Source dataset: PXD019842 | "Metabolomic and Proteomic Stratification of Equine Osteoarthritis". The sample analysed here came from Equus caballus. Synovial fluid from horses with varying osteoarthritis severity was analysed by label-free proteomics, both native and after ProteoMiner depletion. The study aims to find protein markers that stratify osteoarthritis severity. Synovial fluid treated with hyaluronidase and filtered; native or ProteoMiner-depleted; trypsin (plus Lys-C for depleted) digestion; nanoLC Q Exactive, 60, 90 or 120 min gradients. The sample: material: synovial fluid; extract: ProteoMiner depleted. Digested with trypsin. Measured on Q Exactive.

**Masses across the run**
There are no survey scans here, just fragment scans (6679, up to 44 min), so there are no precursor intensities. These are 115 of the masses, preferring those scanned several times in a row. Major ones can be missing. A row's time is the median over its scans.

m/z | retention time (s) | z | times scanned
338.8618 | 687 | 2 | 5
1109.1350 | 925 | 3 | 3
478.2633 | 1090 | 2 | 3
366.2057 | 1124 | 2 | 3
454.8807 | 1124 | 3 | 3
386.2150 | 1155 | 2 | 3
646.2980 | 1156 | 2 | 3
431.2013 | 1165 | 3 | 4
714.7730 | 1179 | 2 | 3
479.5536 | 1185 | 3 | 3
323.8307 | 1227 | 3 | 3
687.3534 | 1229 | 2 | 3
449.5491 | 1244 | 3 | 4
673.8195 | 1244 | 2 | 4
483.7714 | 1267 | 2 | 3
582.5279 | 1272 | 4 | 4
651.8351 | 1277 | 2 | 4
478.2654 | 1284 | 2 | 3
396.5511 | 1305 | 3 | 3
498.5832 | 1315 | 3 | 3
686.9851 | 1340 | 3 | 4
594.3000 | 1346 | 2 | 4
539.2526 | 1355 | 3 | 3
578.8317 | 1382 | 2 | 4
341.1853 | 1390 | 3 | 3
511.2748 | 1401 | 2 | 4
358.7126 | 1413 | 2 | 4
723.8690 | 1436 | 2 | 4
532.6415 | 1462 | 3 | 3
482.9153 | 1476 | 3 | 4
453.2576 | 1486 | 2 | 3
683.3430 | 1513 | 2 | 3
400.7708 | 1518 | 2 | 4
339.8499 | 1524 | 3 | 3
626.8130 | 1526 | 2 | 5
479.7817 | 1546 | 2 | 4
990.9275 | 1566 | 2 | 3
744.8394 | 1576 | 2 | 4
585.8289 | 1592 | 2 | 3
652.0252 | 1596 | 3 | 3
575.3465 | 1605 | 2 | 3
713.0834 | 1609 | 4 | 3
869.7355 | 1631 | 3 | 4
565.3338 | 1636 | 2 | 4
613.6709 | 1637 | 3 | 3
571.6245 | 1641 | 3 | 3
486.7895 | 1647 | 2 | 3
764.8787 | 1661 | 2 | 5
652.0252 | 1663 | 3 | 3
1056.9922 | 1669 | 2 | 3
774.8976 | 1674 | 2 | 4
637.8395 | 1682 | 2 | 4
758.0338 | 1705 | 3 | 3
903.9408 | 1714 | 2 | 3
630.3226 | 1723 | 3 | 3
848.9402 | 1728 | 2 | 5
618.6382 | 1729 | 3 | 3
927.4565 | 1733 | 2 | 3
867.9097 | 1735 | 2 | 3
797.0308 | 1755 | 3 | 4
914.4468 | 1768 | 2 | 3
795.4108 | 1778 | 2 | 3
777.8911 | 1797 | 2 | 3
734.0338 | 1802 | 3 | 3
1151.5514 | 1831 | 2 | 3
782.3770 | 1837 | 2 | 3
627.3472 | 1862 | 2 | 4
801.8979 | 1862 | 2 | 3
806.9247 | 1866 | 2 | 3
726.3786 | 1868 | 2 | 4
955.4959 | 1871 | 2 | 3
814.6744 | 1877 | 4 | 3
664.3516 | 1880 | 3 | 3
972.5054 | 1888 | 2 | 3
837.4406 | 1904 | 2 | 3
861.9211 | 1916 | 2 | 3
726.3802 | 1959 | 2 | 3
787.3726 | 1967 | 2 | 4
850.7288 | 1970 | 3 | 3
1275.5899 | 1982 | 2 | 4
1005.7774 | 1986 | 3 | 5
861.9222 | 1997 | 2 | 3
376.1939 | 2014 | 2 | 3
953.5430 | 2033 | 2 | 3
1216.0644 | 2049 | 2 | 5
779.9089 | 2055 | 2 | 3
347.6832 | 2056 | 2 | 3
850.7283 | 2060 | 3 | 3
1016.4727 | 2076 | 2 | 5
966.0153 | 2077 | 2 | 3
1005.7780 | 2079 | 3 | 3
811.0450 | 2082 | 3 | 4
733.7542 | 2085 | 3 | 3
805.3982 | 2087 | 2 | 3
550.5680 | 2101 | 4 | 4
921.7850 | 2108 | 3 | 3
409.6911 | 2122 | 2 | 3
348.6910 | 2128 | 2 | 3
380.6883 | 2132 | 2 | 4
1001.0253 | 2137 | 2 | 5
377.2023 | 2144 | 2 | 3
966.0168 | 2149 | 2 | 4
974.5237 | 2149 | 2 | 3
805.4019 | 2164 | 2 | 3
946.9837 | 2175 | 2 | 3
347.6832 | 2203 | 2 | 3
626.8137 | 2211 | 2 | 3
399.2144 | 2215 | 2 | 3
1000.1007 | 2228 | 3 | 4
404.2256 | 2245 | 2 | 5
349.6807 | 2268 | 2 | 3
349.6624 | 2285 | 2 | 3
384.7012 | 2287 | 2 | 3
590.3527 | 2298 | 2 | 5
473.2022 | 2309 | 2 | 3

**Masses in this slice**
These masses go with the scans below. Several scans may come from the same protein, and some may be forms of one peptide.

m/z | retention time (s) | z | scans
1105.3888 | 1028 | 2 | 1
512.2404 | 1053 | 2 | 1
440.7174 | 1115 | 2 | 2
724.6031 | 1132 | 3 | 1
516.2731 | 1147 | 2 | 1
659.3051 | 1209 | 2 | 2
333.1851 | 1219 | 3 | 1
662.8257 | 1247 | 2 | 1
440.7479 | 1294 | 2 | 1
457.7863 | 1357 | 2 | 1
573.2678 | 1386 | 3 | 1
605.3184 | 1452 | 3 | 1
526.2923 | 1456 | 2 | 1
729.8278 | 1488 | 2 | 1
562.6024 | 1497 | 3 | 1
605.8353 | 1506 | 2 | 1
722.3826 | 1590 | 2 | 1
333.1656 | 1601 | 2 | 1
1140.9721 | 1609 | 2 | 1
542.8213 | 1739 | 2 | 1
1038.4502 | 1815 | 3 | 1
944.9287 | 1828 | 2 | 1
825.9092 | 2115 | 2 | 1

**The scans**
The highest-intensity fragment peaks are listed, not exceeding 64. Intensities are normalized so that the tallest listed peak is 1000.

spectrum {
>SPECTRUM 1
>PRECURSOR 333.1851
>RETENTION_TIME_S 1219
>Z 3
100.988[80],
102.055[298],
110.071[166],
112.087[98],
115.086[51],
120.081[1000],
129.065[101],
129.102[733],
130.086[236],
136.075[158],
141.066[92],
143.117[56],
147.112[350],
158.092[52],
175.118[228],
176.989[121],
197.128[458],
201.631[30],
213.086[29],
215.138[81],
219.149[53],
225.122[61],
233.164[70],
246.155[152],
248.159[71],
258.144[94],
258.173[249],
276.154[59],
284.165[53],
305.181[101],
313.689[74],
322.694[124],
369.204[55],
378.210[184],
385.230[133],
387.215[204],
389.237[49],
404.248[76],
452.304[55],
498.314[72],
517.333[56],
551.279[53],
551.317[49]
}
Assignment: [-17.0265]-QLEERIAR [near certain]
Ion assignments: y1+ = 175.118, y2+ = 246.155, y4++ = 258.173, y5++ = 322.694, y6++ = 387.215, b2+ = 225.122, y1-NH3+ = 158.092, y4-NH3+ = 498.314, y5-H2O++ = 313.689, y6-H2O++ = 378.210, a2+ = 197.128, immonium E = 102.055, immonium R-NH3 = 112.087

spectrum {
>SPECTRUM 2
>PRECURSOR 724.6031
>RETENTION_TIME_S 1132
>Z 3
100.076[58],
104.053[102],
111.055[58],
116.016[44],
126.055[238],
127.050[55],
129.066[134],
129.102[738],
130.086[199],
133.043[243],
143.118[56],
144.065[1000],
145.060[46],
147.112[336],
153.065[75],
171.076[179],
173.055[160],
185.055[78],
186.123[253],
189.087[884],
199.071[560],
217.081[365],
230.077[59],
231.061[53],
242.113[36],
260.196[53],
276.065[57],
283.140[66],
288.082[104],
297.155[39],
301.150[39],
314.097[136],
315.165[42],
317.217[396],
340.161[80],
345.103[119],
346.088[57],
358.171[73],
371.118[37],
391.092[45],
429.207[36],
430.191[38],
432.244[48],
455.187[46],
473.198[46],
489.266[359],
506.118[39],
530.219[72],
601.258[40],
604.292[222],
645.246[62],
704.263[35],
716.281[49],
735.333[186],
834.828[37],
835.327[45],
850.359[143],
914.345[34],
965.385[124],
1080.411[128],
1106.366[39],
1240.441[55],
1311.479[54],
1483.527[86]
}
Assignment: DTDGDGKGDAC[+57.0215]DDDMDGDGIK [near certain]
Ion assignments: y1+ = 147.112, y2+ = 260.196, y3+ = 317.217, y4+ = 432.244, y5+ = 489.266, y6+ = 604.292, y7+ = 735.333, y8+ = 850.359, y9+ = 965.385, y10+ = 1080.411, y11+ = 1240.441, y12+ = 1311.479, y14+ = 1483.527, y16++ = 834.828, b2+ = 217.081, y1-H2O+ = 129.102, y1-NH3+ = 130.086, b2-H2O+ = 199.071, b3-H2O+ = 314.097, b4-H2O+ = 371.118, b10-H2O+ = 914.345, a2+ = 189.087, internal DG-CO = 145.060, internal DG = 173.055, internal GK = 186.123, internal GDG = 230.077, internal DD = 231.061, internal C[+57.0215]D = 276.065, internal DGD = 288.082, internal DGK = 301.150, internal DGDG = 345.103, internal DDD = 346.088, internal GDGK = 358.171, internal C[+57.0215]DD = 391.092, internal C[+57.0215]DDD = 506.118, immonium M = 104.053, immonium C(cam) = 133.043, y16++ 13C = 835.327

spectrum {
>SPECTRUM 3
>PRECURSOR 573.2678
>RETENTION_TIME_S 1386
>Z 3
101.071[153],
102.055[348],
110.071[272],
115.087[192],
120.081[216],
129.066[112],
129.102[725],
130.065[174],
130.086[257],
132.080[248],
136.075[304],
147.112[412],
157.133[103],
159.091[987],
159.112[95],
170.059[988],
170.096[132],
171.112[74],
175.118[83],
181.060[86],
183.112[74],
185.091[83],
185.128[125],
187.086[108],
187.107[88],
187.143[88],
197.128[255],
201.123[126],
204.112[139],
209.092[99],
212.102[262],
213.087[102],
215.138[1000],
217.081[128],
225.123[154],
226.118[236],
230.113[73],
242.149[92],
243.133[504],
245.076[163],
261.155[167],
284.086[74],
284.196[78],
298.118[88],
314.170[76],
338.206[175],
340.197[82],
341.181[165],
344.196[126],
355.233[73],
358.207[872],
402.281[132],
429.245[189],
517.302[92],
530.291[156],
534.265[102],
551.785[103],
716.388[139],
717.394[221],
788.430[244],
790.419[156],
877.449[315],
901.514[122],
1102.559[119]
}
Assignment: WQGDEPQSSWDRVK [very likely]
Ion assignments: y1+ = 147.112, y3+ = 402.281, y4+ = 517.302, y6+ = 790.419, y7+ = 877.449, y9+ = 1102.559, y9++ = 551.785, y1-H2O+ = 129.102, y1-NH3+ = 130.086, b2-NH3+ = 298.118, immonium Q = 101.071, immonium E = 102.055, immonium W = 159.091

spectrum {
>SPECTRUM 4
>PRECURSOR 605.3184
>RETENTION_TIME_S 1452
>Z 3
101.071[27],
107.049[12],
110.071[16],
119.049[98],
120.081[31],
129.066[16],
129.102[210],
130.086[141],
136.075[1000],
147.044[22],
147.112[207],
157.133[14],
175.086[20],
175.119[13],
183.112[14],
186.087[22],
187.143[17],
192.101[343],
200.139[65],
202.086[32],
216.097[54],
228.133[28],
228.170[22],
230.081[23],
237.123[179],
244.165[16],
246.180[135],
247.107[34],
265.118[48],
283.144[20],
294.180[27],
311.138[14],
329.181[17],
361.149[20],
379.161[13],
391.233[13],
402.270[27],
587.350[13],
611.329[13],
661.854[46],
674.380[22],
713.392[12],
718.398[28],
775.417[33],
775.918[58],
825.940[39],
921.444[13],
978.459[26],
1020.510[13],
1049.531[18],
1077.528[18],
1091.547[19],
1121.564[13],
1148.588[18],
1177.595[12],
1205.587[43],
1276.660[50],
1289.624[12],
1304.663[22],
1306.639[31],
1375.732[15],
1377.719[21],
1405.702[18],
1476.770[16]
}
Assignment: YTNLTLRDYSGQGVVK [near certain]
Ion assignments: y1+ = 147.112, y2+ = 246.180, y4+ = 402.270, y6+ = 587.350, y6++ = 294.180, y7+ = 674.380, y11++ = 611.329, y12++ = 661.854, y13++ = 718.398, y14++ = 775.417, y15++ = 825.940, b2+ = 265.118, b3+ = 379.161, y1-H2O+ = 129.102, y1-NH3+ = 130.086, y2-H2O+ = 228.170, y7-NH3++ = 329.181, y10-NH3+ = 1091.547, b2-H2O+ = 247.107, b3-H2O+ = 361.149, a2+ = 237.123, internal GQ = 186.087, internal NL-CO = 200.139, internal TN = 216.097, internal NL = 228.133, immonium Q = 101.071, immonium Y = 136.075, y14++ 13C = 775.918

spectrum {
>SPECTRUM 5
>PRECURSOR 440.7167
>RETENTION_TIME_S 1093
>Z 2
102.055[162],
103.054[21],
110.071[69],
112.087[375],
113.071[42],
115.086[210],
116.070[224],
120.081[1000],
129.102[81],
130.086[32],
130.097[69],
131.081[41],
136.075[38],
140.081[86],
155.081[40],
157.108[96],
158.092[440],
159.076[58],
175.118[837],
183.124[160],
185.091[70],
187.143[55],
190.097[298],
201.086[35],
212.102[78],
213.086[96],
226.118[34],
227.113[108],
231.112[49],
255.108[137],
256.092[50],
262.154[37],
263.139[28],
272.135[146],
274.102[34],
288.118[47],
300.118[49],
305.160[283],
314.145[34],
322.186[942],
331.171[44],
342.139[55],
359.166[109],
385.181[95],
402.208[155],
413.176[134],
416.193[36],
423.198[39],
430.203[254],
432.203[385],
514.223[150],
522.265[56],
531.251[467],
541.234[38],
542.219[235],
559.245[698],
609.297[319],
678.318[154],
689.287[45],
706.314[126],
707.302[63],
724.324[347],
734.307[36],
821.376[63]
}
Assignment: RDSAEFR [near certain]
Ion assignments: y1+ = 175.118, y2+ = 322.186, y4+ = 522.265, y5+ = 609.297, y6+ = 724.324, b2+ = 272.135, b3+ = 359.166, b4+ = 430.203, b5+ = 559.245, b6+ = 706.314, y1-H2O+ = 157.108, y1-NH3+ = 158.092, y2-NH3+ = 305.160, y6-NH3+ = 707.302, b2-NH3+ = 255.108, b3-NH3+ = 342.139, b4-NH3+ = 413.176, b5-H2O+ = 541.234, b5-NH3+ = 542.219, b6-NH3+ = 689.287, a3+ = 331.171, a4+ = 402.208, a5+ = 531.251, a6+ = 678.318, precursor-NH3++ = 432.203, internal SA-CO = 131.081, internal SA = 159.076, internal AE = 201.086, internal DSA-H2O = 256.092, internal DSA = 274.102, internal SAE = 288.118, immonium E = 102.055, immonium R-NH3 = 112.087, immonium F = 120.081

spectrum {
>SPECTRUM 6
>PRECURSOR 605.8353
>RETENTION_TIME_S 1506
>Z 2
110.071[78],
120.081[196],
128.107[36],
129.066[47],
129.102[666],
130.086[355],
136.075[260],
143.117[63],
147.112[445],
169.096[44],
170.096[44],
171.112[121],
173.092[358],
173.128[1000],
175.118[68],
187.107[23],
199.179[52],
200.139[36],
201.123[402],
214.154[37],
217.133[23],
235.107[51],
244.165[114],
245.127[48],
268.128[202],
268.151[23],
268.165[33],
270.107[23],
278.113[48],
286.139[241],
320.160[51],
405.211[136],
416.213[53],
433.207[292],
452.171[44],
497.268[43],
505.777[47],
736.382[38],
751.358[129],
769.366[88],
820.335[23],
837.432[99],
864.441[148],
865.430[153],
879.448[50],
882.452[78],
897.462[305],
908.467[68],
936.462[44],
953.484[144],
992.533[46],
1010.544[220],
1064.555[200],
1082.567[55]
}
Assignment: SLLGTLEEAKK and a sodium ion in place of a proton (+21.982 Da), position not fixed by the fragments [very likely]
Ion assignments: y1+ = 147.112, y8+ = 897.462, y9+ = 1010.544, y9++ = 505.777, b2+ = 201.123, b7+ = 736.382, b8+ = 865.430, b9+ = 936.462, b10+ = 1064.555, y1-H2O+ = 129.102, y1-NH3+ = 130.086, y8-H2O+ = 879.448, y9-H2O+ = 992.533, y9-NH3++ = 497.268, a2+ = 173.128, a8+ = 837.432, a9+ = 908.467, internal LG-CO = 143.117, internal LG = 171.112, internal AK = 200.139

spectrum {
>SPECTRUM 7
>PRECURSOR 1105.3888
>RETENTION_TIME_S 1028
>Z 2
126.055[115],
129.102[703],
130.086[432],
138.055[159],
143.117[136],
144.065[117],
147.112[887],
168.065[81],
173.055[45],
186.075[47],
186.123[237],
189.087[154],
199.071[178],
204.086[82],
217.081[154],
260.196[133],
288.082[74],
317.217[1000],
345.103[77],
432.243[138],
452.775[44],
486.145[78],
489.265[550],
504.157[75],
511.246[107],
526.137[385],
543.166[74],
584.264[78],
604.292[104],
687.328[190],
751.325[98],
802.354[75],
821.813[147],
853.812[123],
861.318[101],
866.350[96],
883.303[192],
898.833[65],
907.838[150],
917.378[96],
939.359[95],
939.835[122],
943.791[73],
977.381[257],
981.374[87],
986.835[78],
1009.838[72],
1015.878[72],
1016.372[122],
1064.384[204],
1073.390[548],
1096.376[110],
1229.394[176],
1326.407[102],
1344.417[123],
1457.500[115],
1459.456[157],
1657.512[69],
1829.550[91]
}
Assignment: no reliable match

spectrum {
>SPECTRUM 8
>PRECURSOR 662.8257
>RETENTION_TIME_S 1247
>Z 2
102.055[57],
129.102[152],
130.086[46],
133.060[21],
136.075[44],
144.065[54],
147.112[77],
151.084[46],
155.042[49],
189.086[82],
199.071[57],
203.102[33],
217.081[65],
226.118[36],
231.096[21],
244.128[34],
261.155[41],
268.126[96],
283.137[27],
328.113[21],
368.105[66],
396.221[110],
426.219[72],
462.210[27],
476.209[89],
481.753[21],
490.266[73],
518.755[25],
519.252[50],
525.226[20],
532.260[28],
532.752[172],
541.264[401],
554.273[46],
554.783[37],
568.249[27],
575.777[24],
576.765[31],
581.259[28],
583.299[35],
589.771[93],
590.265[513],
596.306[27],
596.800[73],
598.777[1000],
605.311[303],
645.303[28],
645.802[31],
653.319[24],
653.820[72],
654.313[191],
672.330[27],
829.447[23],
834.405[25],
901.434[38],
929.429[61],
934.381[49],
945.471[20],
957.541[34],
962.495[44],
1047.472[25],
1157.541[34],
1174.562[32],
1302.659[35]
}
Assignment: DTEGLRQELNK and a sodium ion in place of a proton (+21.982 Da), position not fixed by the fragments [very likely]
Ion assignments: y1+ = 147.112, y2+ = 261.155, y5+ = 653.319, y8++ = 490.266, y9++ = 554.783, y10++ = 605.311, b2+ = 217.081, b6+ = 672.330, b8++ = 476.209, b9++ = 532.752, b10++ = 589.771, y1-H2O+ = 129.102, y1-NH3+ = 130.086, y2-NH3+ = 244.128, y8-NH3+ = 962.495, y8-NH3++ = 481.753, y10-H2O++ = 596.306, y10-NH3++ = 596.800, b2-H2O+ = 199.071, b3-H2O+ = 328.113, b8-NH3+ = 934.381, b9-NH3+ = 1047.472, b10-NH3++ = 581.259, a2+ = 189.086, precursor-H2O++ = 653.820, precursor-NH3++ = 654.313, immonium E = 102.055

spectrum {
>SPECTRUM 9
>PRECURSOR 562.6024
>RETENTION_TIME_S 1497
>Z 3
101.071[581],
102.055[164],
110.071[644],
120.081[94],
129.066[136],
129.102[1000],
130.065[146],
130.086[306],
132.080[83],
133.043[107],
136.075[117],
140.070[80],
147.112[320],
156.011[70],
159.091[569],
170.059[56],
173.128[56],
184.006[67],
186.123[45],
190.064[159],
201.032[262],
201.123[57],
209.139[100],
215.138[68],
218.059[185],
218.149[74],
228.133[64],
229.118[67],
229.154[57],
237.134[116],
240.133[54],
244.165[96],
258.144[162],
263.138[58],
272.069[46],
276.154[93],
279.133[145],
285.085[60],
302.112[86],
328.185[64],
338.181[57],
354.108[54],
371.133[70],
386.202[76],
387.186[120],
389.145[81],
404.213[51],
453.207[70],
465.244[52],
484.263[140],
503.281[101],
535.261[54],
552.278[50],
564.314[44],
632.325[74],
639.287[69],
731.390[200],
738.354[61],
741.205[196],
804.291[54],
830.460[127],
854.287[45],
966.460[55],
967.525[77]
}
Assignment: GC[+57.0215]WDSIHVVEVQEK [near certain]
Ion assignments: y1+ = 147.112, y2+ = 276.154, y3+ = 404.213, y4+ = 503.281, y5+ = 632.325, y6+ = 731.390, y7+ = 830.460, y8+ = 967.525, y8++ = 484.263, b2+ = 218.059, y1-H2O+ = 129.102, y1-NH3+ = 130.086, y2-H2O+ = 258.144, y3-H2O+ = 386.202, y3-NH3+ = 387.186, a2+ = 190.064, internal VVE = 328.185, internal SIH = 338.181, internal WDS-H2O = 371.133, internal WDS = 389.145, internal DSIH = 453.207, internal HVVE = 465.244, immonium Q = 101.071, immonium E = 102.055, immonium H = 110.071, immonium C(cam) = 133.043, immonium W = 159.091

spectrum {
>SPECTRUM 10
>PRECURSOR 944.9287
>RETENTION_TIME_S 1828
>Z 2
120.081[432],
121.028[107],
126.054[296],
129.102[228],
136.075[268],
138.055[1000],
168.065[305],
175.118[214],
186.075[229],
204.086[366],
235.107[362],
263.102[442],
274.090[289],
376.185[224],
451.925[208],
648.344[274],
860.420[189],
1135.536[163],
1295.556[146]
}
Assignment: DFIAFC[+57.0215]SSTPDTVSWR [very likely]
Ion assignments: y1+ = 175.118, y5+ = 648.344, y7+ = 860.420, y10+ = 1135.536, y11+ = 1295.556, b2+ = 263.102, b3+ = 376.185, a2+ = 235.107, immonium F = 120.081

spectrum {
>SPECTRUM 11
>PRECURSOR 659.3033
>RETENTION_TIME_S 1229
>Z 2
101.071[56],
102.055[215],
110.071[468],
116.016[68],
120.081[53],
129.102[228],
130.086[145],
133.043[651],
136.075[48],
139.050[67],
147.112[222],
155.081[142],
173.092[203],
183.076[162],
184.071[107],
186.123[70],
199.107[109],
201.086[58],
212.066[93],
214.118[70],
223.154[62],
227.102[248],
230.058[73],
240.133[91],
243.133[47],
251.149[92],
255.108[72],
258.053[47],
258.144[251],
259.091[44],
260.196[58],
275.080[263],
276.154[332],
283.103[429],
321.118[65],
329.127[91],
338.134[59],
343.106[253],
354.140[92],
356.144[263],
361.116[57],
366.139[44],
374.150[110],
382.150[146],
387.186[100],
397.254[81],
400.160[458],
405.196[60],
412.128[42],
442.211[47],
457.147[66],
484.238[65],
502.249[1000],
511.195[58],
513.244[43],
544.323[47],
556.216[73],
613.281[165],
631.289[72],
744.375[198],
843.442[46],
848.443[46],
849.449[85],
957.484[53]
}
Assignment: EAC[+57.0215]NVLEPEEK [near certain]
Ion assignments: y1+ = 147.112, y2+ = 276.154, y3+ = 405.196, y4+ = 502.249, y5+ = 631.289, y6+ = 744.375, y7+ = 843.442, y8+ = 957.484, b2+ = 201.086, b3+ = 361.116, y1-H2O+ = 129.102, y1-NH3+ = 130.086, y2-H2O+ = 258.144, y3-H2O+ = 387.186, y4-H2O+ = 484.238, y5-H2O+ = 613.281, b2-H2O+ = 183.076, b3-H2O+ = 343.106, b4-H2O+ = 457.147, b5-H2O+ = 556.216, a1+ = 102.055, a2+ = 173.092, internal NV-CO = 186.123, internal EP-CO = 199.107, internal NV = 214.118, internal EP = 227.102, internal LE = 243.133, internal EE = 259.091, internal C[+57.0215]N = 275.080, internal EPE-H2O = 338.134, internal EPE = 356.144, internal C[+57.0215]NV = 374.150, immonium C(cam) = 133.043

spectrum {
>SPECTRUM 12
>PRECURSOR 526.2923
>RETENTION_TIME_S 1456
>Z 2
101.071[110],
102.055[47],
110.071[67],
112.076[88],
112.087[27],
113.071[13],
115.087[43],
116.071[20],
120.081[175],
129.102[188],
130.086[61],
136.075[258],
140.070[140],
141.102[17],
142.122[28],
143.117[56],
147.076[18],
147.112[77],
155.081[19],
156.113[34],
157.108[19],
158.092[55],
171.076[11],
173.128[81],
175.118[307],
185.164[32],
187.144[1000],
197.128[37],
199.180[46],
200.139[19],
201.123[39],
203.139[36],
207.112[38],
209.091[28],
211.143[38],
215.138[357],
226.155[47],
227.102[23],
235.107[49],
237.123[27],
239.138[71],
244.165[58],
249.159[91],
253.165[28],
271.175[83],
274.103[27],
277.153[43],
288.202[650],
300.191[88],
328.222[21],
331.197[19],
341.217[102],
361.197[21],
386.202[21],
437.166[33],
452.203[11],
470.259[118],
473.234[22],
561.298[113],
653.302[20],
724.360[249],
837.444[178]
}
Assignment: TLLYEVGTR [very likely]
Ion assignments: y1+ = 175.118, y5+ = 561.298, y6+ = 724.360, y7+ = 837.444, b2+ = 215.138, b3+ = 328.222, y1-H2O+ = 157.108, y1-NH3+ = 158.092, b2-H2O+ = 197.128, a2+ = 187.144, internal LY-CO = 249.159, internal LY = 277.153, immonium E = 102.055, immonium R-NH3 = 112.087, immonium Y = 136.075

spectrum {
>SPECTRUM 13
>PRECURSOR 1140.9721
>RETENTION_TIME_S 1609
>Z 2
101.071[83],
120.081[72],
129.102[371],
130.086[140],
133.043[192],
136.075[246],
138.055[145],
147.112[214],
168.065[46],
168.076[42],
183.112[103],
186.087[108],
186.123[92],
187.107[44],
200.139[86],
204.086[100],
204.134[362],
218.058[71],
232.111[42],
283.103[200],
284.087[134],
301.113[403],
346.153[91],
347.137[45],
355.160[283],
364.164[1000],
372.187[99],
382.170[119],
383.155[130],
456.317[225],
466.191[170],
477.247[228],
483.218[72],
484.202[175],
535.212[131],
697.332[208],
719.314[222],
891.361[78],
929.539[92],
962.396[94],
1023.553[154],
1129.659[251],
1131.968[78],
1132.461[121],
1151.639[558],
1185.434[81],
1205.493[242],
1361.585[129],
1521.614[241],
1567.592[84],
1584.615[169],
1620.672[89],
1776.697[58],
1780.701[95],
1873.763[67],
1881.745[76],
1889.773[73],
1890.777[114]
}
Assignment: QGDVTC[+57.0215]VC[+57.0215]GVGWAGDGYIC[+57.0215]GK with a sodium ion in place of a proton (+21.982 Da); the site is not settled [very likely]
Ion assignments: y1+ = 147.112, y2+ = 204.134, y3+ = 364.164, y4+ = 477.247, y6+ = 697.332, y8+ = 891.361, y9+ = 962.396, y11+ = 1205.493, y13+ = 1361.585, y14+ = 1521.614, y15+ = 1620.672, y16+ = 1780.701, y17+ = 1881.745, b2+ = 186.087, b3+ = 301.113, b15+ = 1584.615, y1-H2O+ = 129.102, y1-NH3+ = 130.086, y2-H2O+ = 186.123, y2-NH3+ = 187.107, y3-H2O+ = 346.153, y3-NH3+ = 347.137, b2-H2O+ = 168.076, b3-H2O+ = 283.103, b3-NH3+ = 284.087, b4-H2O+ = 382.170, b4-NH3+ = 383.155, b5-H2O+ = 483.218, b5-NH3+ = 484.202, b15-NH3+ = 1567.592, a1+ = 101.071, precursor-H2O++ = 1131.968, precursor-NH3++ = 1132.461, internal C[+57.0215]G = 218.058, immonium C(cam) = 133.043, immonium Y = 136.075

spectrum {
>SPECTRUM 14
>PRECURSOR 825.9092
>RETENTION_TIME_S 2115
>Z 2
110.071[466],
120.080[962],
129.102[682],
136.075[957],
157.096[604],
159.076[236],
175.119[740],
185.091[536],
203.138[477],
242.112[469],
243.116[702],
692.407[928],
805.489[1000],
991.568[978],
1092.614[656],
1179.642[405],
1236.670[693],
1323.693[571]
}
Assignment: DDPSGSTWLSAFVLR [near certain]
Ion assignments: y1+ = 175.119, y6+ = 692.407, y7+ = 805.489, y8+ = 991.568, y9+ = 1092.614, y10+ = 1179.642, y11+ = 1236.670, y12+ = 1323.693, internal PS-CO = 157.096, internal SA = 159.076, internal PS = 185.091, internal PSG = 242.112, immonium F = 120.080

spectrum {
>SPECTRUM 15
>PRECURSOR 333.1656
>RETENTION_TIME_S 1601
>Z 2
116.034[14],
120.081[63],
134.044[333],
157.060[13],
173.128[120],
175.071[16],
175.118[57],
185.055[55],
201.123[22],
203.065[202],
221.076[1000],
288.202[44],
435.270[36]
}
Assignment: no confident match

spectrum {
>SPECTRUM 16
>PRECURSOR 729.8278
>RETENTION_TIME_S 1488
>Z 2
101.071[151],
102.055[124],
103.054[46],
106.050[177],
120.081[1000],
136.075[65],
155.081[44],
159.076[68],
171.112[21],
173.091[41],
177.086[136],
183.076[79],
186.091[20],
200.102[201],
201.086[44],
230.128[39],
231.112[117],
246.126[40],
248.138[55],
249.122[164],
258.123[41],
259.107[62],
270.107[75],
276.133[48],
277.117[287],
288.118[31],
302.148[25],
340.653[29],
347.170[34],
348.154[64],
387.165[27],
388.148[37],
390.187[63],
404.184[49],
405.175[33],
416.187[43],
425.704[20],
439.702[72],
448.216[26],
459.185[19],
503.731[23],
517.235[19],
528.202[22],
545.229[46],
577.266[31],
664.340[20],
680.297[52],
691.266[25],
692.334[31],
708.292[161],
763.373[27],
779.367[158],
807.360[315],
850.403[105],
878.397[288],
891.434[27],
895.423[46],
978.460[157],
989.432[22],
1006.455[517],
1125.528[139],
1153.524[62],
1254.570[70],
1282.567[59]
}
Assignment: DSGREYVAQFEAS [near certain]
Ion assignments: y1+ = 106.050, y2+ = 177.086, b4+ = 416.187, b5+ = 545.229, b6+ = 708.292, b7+ = 807.360, b7++ = 404.184, b8+ = 878.397, b8++ = 439.702, b9+ = 1006.455, b9++ = 503.731, b10+ = 1153.524, b10++ = 577.266, b11+ = 1282.567, y2-H2O+ = 159.076, y3-H2O+ = 288.118, b5-NH3+ = 528.202, b6-NH3+ = 691.266, b9-NH3+ = 989.432, a5+ = 517.235, a6+ = 680.297, a7+ = 779.367, a8+ = 850.403, a9+ = 978.460, a10+ = 1125.528, a11+ = 1254.570, internal VA = 171.112, internal EA-CO = 173.091, internal EA-H2O = 183.076, internal AQ = 200.102, internal EA = 201.086, internal QF-CO = 248.138, internal FE-CO = 249.122, internal FE-H2O = 259.107, internal QF = 276.133, internal FE = 277.117, internal AQF = 347.170, internal FEA = 348.154, internal QFE-H2O = 387.165, internal QFE = 405.175, immonium Q = 101.071, immonium E = 102.055, immonium F = 120.081, immonium Y = 136.075

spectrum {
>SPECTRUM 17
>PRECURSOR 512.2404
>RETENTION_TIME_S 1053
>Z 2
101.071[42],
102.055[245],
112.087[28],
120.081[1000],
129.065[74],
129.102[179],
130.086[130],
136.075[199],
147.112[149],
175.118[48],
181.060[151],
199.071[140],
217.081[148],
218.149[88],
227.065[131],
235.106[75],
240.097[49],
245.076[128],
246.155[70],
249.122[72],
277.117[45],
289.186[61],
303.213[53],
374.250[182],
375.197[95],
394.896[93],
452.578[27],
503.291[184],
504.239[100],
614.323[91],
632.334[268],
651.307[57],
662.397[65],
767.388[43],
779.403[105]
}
Assignment: unidentified

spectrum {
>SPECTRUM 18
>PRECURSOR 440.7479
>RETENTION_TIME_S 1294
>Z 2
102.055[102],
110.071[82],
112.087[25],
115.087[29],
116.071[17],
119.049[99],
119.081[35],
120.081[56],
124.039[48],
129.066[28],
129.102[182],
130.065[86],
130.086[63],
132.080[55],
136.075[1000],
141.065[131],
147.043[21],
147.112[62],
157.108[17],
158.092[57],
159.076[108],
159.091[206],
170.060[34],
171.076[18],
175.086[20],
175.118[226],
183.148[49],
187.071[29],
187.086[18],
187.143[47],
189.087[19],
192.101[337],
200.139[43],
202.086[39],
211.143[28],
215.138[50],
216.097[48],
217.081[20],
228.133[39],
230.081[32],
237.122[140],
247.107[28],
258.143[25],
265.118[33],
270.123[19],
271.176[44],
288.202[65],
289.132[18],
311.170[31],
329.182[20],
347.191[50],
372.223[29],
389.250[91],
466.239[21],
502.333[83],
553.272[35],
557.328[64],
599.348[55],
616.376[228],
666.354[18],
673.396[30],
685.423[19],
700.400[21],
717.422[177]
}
Assignment: YTNLTLR [near certain]
Ion assignments: y1+ = 175.118, y2+ = 288.202, y3+ = 389.250, y4+ = 502.333, y5+ = 616.376, y6+ = 717.422, b2+ = 265.118, y1-H2O+ = 157.108, y1-NH3+ = 158.092, y2-NH3+ = 271.176, y3-NH3+ = 372.223, y5-NH3+ = 599.348, y6-NH3+ = 700.400, b2-H2O+ = 247.107, a2+ = 237.122, internal LT-CO = 187.143, internal NL-CO = 200.139, internal LT = 215.138, internal TN = 216.097, internal NL = 228.133, internal TNL-H2O = 311.170, internal TNL = 329.182, immonium R-NH3 = 112.087, immonium Y = 136.075

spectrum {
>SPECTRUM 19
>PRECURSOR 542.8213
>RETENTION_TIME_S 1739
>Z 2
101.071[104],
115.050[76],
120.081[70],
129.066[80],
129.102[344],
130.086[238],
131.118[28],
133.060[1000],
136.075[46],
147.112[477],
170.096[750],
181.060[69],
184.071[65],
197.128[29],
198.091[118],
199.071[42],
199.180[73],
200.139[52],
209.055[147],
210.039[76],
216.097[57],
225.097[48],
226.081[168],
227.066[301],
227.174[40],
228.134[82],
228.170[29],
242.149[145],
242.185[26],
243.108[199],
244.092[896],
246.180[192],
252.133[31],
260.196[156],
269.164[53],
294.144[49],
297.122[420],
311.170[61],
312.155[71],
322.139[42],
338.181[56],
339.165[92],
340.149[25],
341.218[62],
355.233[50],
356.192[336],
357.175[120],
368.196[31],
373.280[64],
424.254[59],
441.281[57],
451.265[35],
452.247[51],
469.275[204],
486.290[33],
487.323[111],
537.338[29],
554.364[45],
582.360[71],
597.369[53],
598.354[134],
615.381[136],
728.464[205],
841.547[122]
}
Assignment: DQLIQNLLK [near certain]
Ion assignments: y1+ = 147.112, y2+ = 260.196, y3+ = 373.280, y4+ = 487.323, y5+ = 615.381, y6+ = 728.464, y7+ = 841.547, b2+ = 244.092, b3+ = 357.175, y1-H2O+ = 129.102, y1-NH3+ = 130.086, y2-H2O+ = 242.185, y5-NH3+ = 598.354, b2-H2O+ = 226.081, b2-NH3+ = 227.066, b3-H2O+ = 339.165, b3-NH3+ = 340.149, b4-H2O+ = 452.247, a2+ = 216.097, internal NLL = 341.218, internal QLI = 355.233, internal IQN = 356.192, internal LIQN = 469.275, immonium Q = 101.071

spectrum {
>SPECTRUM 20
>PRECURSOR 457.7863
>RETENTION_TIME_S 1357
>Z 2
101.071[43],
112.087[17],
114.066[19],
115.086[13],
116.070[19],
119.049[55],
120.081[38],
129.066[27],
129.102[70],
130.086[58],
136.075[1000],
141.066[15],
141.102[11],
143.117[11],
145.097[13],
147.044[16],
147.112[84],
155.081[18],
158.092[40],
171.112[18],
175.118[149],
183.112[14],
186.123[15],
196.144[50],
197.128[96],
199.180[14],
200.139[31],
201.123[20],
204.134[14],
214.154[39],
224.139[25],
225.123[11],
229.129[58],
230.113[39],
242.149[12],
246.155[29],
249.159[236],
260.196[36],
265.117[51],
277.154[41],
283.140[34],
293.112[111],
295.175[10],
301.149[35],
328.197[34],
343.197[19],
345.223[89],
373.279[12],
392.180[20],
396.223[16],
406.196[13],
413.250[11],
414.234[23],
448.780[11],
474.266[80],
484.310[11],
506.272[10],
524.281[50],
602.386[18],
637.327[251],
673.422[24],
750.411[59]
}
Assignment: QLATQIIK [very likely]
Ion assignments: y1+ = 147.112, y2+ = 260.196, y3+ = 373.279, y5+ = 602.386, y6+ = 673.422, b2+ = 242.149, b4+ = 414.234, y1-H2O+ = 129.102, y1-NH3+ = 130.086, y4-NH3+ = 484.310, b2-H2O+ = 224.139, b2-NH3+ = 225.123, b3-H2O+ = 295.175, b4-H2O+ = 396.223, b5-H2O+ = 524.281, a1+ = 101.071, a2+ = 214.154, precursor-H2O++ = 448.780

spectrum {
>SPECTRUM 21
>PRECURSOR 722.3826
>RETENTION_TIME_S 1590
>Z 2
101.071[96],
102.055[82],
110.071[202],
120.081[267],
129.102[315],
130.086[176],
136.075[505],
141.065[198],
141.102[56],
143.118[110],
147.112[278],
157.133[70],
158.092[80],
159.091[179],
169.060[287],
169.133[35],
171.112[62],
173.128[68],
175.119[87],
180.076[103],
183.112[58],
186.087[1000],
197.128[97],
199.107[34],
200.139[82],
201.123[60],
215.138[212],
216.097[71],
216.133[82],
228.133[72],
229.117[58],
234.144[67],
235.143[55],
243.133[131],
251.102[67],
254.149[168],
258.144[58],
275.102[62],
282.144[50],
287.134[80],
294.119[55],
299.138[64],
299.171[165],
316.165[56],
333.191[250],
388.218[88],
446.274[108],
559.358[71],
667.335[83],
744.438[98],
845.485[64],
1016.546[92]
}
Assignment: ANLEGNTGQLLWK [near certain]
Ion assignments: y1+ = 147.112, y2+ = 333.191, y3+ = 446.274, y4+ = 559.358, y6+ = 744.438, y7+ = 845.485, y9+ = 1016.546, b2+ = 186.087, b3+ = 299.171, y1-H2O+ = 129.102, y1-NH3+ = 130.086, y2-NH3+ = 316.165, b2-NH3+ = 169.060, b3-NH3+ = 282.144, a2+ = 158.092, internal NL-CO = 200.139, internal LE-CO = 215.138, internal NT = 216.097, internal NL = 228.133, internal LE = 243.133, internal TGQ = 287.134, immonium Q = 101.071, immonium E = 102.055, immonium W = 159.091

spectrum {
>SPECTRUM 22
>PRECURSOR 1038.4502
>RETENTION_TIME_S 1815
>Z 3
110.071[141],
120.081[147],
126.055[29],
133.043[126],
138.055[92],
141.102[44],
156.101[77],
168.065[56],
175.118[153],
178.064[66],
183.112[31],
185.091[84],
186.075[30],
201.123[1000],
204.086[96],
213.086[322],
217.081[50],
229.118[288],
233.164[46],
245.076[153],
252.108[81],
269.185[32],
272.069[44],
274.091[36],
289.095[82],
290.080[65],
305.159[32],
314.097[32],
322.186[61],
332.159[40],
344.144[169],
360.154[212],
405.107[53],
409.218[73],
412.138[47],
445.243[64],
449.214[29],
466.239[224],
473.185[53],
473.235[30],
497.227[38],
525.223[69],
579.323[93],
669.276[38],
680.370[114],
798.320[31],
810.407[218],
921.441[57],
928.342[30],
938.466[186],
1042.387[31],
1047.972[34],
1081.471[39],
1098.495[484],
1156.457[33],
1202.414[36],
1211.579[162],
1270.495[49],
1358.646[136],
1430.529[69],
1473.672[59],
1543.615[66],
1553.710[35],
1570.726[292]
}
Assignment: no confident match

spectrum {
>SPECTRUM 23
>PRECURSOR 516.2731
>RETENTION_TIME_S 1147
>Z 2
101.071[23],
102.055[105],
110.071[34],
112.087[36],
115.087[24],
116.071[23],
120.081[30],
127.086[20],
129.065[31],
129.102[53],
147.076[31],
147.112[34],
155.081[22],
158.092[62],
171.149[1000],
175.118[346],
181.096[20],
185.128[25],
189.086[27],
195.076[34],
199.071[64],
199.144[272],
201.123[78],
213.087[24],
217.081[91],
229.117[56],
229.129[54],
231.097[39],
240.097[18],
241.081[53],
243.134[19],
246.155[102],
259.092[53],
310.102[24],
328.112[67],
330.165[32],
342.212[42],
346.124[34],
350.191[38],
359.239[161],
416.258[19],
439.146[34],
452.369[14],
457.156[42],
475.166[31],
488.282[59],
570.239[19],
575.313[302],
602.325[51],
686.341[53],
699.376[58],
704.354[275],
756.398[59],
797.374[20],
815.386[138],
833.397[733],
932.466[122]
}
Assignment: VVEESELAR [near certain]
Ion assignments: y1+ = 175.118, y2+ = 246.155, y3+ = 359.239, y4+ = 488.282, y5+ = 575.313, y6+ = 704.354, y7+ = 833.397, y8+ = 932.466, b2+ = 199.144, y1-NH3+ = 158.092, y2-NH3+ = 229.129, y3-NH3+ = 342.212, y6-H2O+ = 686.341, y7-H2O+ = 815.386, a2+ = 171.149, internal LA = 185.128, internal ES-CO = 189.086, internal ES-H2O = 199.071, internal VE-CO = 201.123, internal ES = 217.081, internal VE = 229.117, internal EE-CO = 231.097, internal EE-H2O = 241.081, internal EL = 243.134, internal EE = 259.092, internal EES-H2O = 328.112, internal SEL = 330.165, internal EES = 346.124, internal EESE = 475.166, immonium E = 102.055, immonium R-NH3 = 112.087

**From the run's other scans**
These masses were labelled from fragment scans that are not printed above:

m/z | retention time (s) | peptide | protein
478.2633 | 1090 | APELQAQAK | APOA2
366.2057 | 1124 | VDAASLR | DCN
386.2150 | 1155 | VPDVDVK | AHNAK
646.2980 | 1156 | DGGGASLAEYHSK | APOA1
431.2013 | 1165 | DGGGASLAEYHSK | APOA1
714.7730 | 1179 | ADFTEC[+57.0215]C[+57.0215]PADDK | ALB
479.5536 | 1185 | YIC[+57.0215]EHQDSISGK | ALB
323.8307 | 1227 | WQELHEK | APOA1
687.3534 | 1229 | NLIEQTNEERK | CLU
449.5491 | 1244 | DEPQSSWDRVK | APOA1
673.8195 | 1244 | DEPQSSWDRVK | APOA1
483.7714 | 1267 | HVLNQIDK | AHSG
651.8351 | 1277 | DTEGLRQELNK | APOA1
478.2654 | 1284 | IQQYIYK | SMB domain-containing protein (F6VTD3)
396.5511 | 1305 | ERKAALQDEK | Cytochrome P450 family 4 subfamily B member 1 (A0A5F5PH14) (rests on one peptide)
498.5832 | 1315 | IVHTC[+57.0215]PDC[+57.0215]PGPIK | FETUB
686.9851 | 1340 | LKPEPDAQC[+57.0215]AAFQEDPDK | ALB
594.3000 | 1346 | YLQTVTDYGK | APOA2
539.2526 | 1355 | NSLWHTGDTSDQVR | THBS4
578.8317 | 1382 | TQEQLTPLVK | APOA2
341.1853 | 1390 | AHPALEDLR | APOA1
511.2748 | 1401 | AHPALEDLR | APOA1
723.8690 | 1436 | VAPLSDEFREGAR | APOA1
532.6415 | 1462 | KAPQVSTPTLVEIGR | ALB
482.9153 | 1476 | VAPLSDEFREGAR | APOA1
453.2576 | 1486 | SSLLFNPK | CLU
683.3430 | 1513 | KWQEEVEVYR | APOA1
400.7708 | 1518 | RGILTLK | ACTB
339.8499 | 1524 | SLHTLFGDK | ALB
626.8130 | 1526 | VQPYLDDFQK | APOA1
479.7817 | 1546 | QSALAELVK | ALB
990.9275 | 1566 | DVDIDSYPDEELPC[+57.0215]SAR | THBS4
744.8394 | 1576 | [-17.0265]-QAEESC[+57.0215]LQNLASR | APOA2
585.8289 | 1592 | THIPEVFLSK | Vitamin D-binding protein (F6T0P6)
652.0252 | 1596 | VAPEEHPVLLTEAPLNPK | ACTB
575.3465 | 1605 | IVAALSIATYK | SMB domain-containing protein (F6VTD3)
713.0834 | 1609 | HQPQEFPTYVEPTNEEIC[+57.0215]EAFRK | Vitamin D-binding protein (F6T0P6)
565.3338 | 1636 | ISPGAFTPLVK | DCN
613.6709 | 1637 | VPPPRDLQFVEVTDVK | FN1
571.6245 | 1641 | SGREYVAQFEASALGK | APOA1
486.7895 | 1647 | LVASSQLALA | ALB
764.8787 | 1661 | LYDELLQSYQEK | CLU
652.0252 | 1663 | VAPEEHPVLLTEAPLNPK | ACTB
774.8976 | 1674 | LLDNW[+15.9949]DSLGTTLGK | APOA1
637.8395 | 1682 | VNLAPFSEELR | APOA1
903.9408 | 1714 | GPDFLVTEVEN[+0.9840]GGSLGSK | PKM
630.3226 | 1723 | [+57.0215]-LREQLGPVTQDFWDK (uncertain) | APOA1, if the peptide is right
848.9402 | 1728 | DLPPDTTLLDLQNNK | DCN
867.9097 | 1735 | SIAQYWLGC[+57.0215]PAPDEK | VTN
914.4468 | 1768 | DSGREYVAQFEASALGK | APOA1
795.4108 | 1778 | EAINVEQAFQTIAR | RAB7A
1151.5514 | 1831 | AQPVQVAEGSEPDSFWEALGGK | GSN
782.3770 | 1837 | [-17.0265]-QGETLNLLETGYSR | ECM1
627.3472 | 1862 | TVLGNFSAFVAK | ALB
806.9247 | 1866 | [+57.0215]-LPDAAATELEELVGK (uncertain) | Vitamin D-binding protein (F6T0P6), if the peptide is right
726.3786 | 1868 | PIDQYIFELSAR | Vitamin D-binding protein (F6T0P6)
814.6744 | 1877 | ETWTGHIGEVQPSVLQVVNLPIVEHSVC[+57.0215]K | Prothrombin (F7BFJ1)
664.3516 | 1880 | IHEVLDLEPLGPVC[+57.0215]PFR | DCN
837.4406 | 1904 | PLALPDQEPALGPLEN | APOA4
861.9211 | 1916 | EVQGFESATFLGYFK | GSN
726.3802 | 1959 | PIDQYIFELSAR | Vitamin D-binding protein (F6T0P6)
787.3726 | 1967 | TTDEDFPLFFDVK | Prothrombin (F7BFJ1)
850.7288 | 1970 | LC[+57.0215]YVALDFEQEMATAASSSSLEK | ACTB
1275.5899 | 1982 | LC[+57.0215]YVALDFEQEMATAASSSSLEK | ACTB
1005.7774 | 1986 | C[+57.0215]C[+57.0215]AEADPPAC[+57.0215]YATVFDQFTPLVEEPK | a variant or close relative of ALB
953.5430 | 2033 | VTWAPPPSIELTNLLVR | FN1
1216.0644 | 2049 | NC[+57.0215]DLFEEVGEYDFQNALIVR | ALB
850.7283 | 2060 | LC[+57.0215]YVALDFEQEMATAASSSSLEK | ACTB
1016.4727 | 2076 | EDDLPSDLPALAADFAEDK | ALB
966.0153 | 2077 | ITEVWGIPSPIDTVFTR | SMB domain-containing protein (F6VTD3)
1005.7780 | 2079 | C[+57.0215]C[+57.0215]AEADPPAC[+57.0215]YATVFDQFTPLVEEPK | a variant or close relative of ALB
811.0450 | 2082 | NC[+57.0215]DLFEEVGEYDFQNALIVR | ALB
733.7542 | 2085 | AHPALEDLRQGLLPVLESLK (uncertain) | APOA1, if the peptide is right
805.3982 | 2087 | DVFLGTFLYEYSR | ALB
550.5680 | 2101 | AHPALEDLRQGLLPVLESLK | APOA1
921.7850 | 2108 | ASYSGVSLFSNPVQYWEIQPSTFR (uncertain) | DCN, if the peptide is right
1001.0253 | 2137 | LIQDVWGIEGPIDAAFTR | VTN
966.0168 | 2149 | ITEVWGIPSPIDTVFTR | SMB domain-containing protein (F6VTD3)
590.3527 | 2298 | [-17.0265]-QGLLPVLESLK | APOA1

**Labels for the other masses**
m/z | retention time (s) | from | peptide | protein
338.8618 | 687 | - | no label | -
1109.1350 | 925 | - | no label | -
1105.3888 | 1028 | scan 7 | no label | -
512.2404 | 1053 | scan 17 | no label | -
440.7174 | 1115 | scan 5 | RDSAEFR | CFH
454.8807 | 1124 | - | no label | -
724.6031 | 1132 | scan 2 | DTDGDGKGDAC[+57.0215]DDDMDGDGIK | THBS4
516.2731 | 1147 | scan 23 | VVEESELAR | C9
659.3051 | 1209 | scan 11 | EAC[+57.0215]NVLEPEEK | IQGAP2
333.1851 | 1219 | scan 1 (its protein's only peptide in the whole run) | [-17.0265]-QLEERIAR | ZNF831 (rests on one peptide)
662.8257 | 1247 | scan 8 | DTEGLRQELNK plus a sodium ion in place of a proton (+21.982 Da), site not determined | APOA1
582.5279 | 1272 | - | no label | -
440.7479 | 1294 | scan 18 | YTNLTLR | WDR1
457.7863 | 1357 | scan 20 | QLATQIIK | ITIH1
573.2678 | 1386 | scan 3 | WQGDEPQSSWDRVK | APOA1
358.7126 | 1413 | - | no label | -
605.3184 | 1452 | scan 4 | YTNLTLRDYSGQGVVK | WDR1
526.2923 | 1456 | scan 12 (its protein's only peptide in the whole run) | TLLYEVGTR | Immunoglobulin V-set domain-containing protein (A0A3Q2HVD6) (rests on one peptide)
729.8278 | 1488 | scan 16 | DSGREYVAQFEAS | APOA1
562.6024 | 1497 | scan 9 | GC[+57.0215]WDSIHVVEVQEK | CAPZB
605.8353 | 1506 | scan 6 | SLLGTLEEAKK with a sodium ion in place of a proton (+21.982 Da) (unlocalised) | CLU
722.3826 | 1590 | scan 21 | ANLEGNTGQLLWK | FASN
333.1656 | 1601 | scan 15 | no label | -
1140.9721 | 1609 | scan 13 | QGDVTC[+57.0215]VC[+57.0215]GVGWAGDGYIC[+57.0215]GK, carrying a sodium ion in place of a proton (+21.982 Da) at an undetermined site | THBS4
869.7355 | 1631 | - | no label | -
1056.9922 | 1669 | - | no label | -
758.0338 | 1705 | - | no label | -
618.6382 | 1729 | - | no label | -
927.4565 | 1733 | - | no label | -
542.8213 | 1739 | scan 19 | DQLIQNLLK | LDHA
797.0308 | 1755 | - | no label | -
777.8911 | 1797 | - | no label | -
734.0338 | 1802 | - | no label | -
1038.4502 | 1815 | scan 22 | no label | -
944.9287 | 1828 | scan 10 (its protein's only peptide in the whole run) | DFIAFC[+57.0215]SSTPDTVSWR | CASP1 (rests on one peptide)
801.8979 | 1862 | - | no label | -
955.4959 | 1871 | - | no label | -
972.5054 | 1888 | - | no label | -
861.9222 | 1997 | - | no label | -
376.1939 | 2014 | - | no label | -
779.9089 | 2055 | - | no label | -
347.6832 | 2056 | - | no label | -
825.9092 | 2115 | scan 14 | DDPSGSTWLSAFVLR | CD109
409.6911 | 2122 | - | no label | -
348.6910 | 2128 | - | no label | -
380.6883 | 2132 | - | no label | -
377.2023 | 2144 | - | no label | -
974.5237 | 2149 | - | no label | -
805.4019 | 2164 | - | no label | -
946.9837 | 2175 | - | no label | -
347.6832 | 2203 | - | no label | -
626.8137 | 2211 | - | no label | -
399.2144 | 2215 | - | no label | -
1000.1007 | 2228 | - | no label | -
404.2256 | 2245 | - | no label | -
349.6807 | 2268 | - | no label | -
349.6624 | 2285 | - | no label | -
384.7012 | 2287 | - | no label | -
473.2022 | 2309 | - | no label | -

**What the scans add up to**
- Scans 2 and 13: 2 peptides of Thrombospondin-4 (THBS4, F7E0P3). These scans cover residues 443-463 and 556-576 of its 961 residues.
- Scans 3, 8 and 16: 3 peptides of Apolipoprotein A-I (APOA1, A0A9L0RR06). These scans cover residues 22-35, 47-59 and 101-111 of its 251 residues.
- Scans 4 and 18: 2 peptides of WD repeat-containing protein 1 (WDR1, F6Z8W0). These scans cover residues 390-405 of its 606 residues.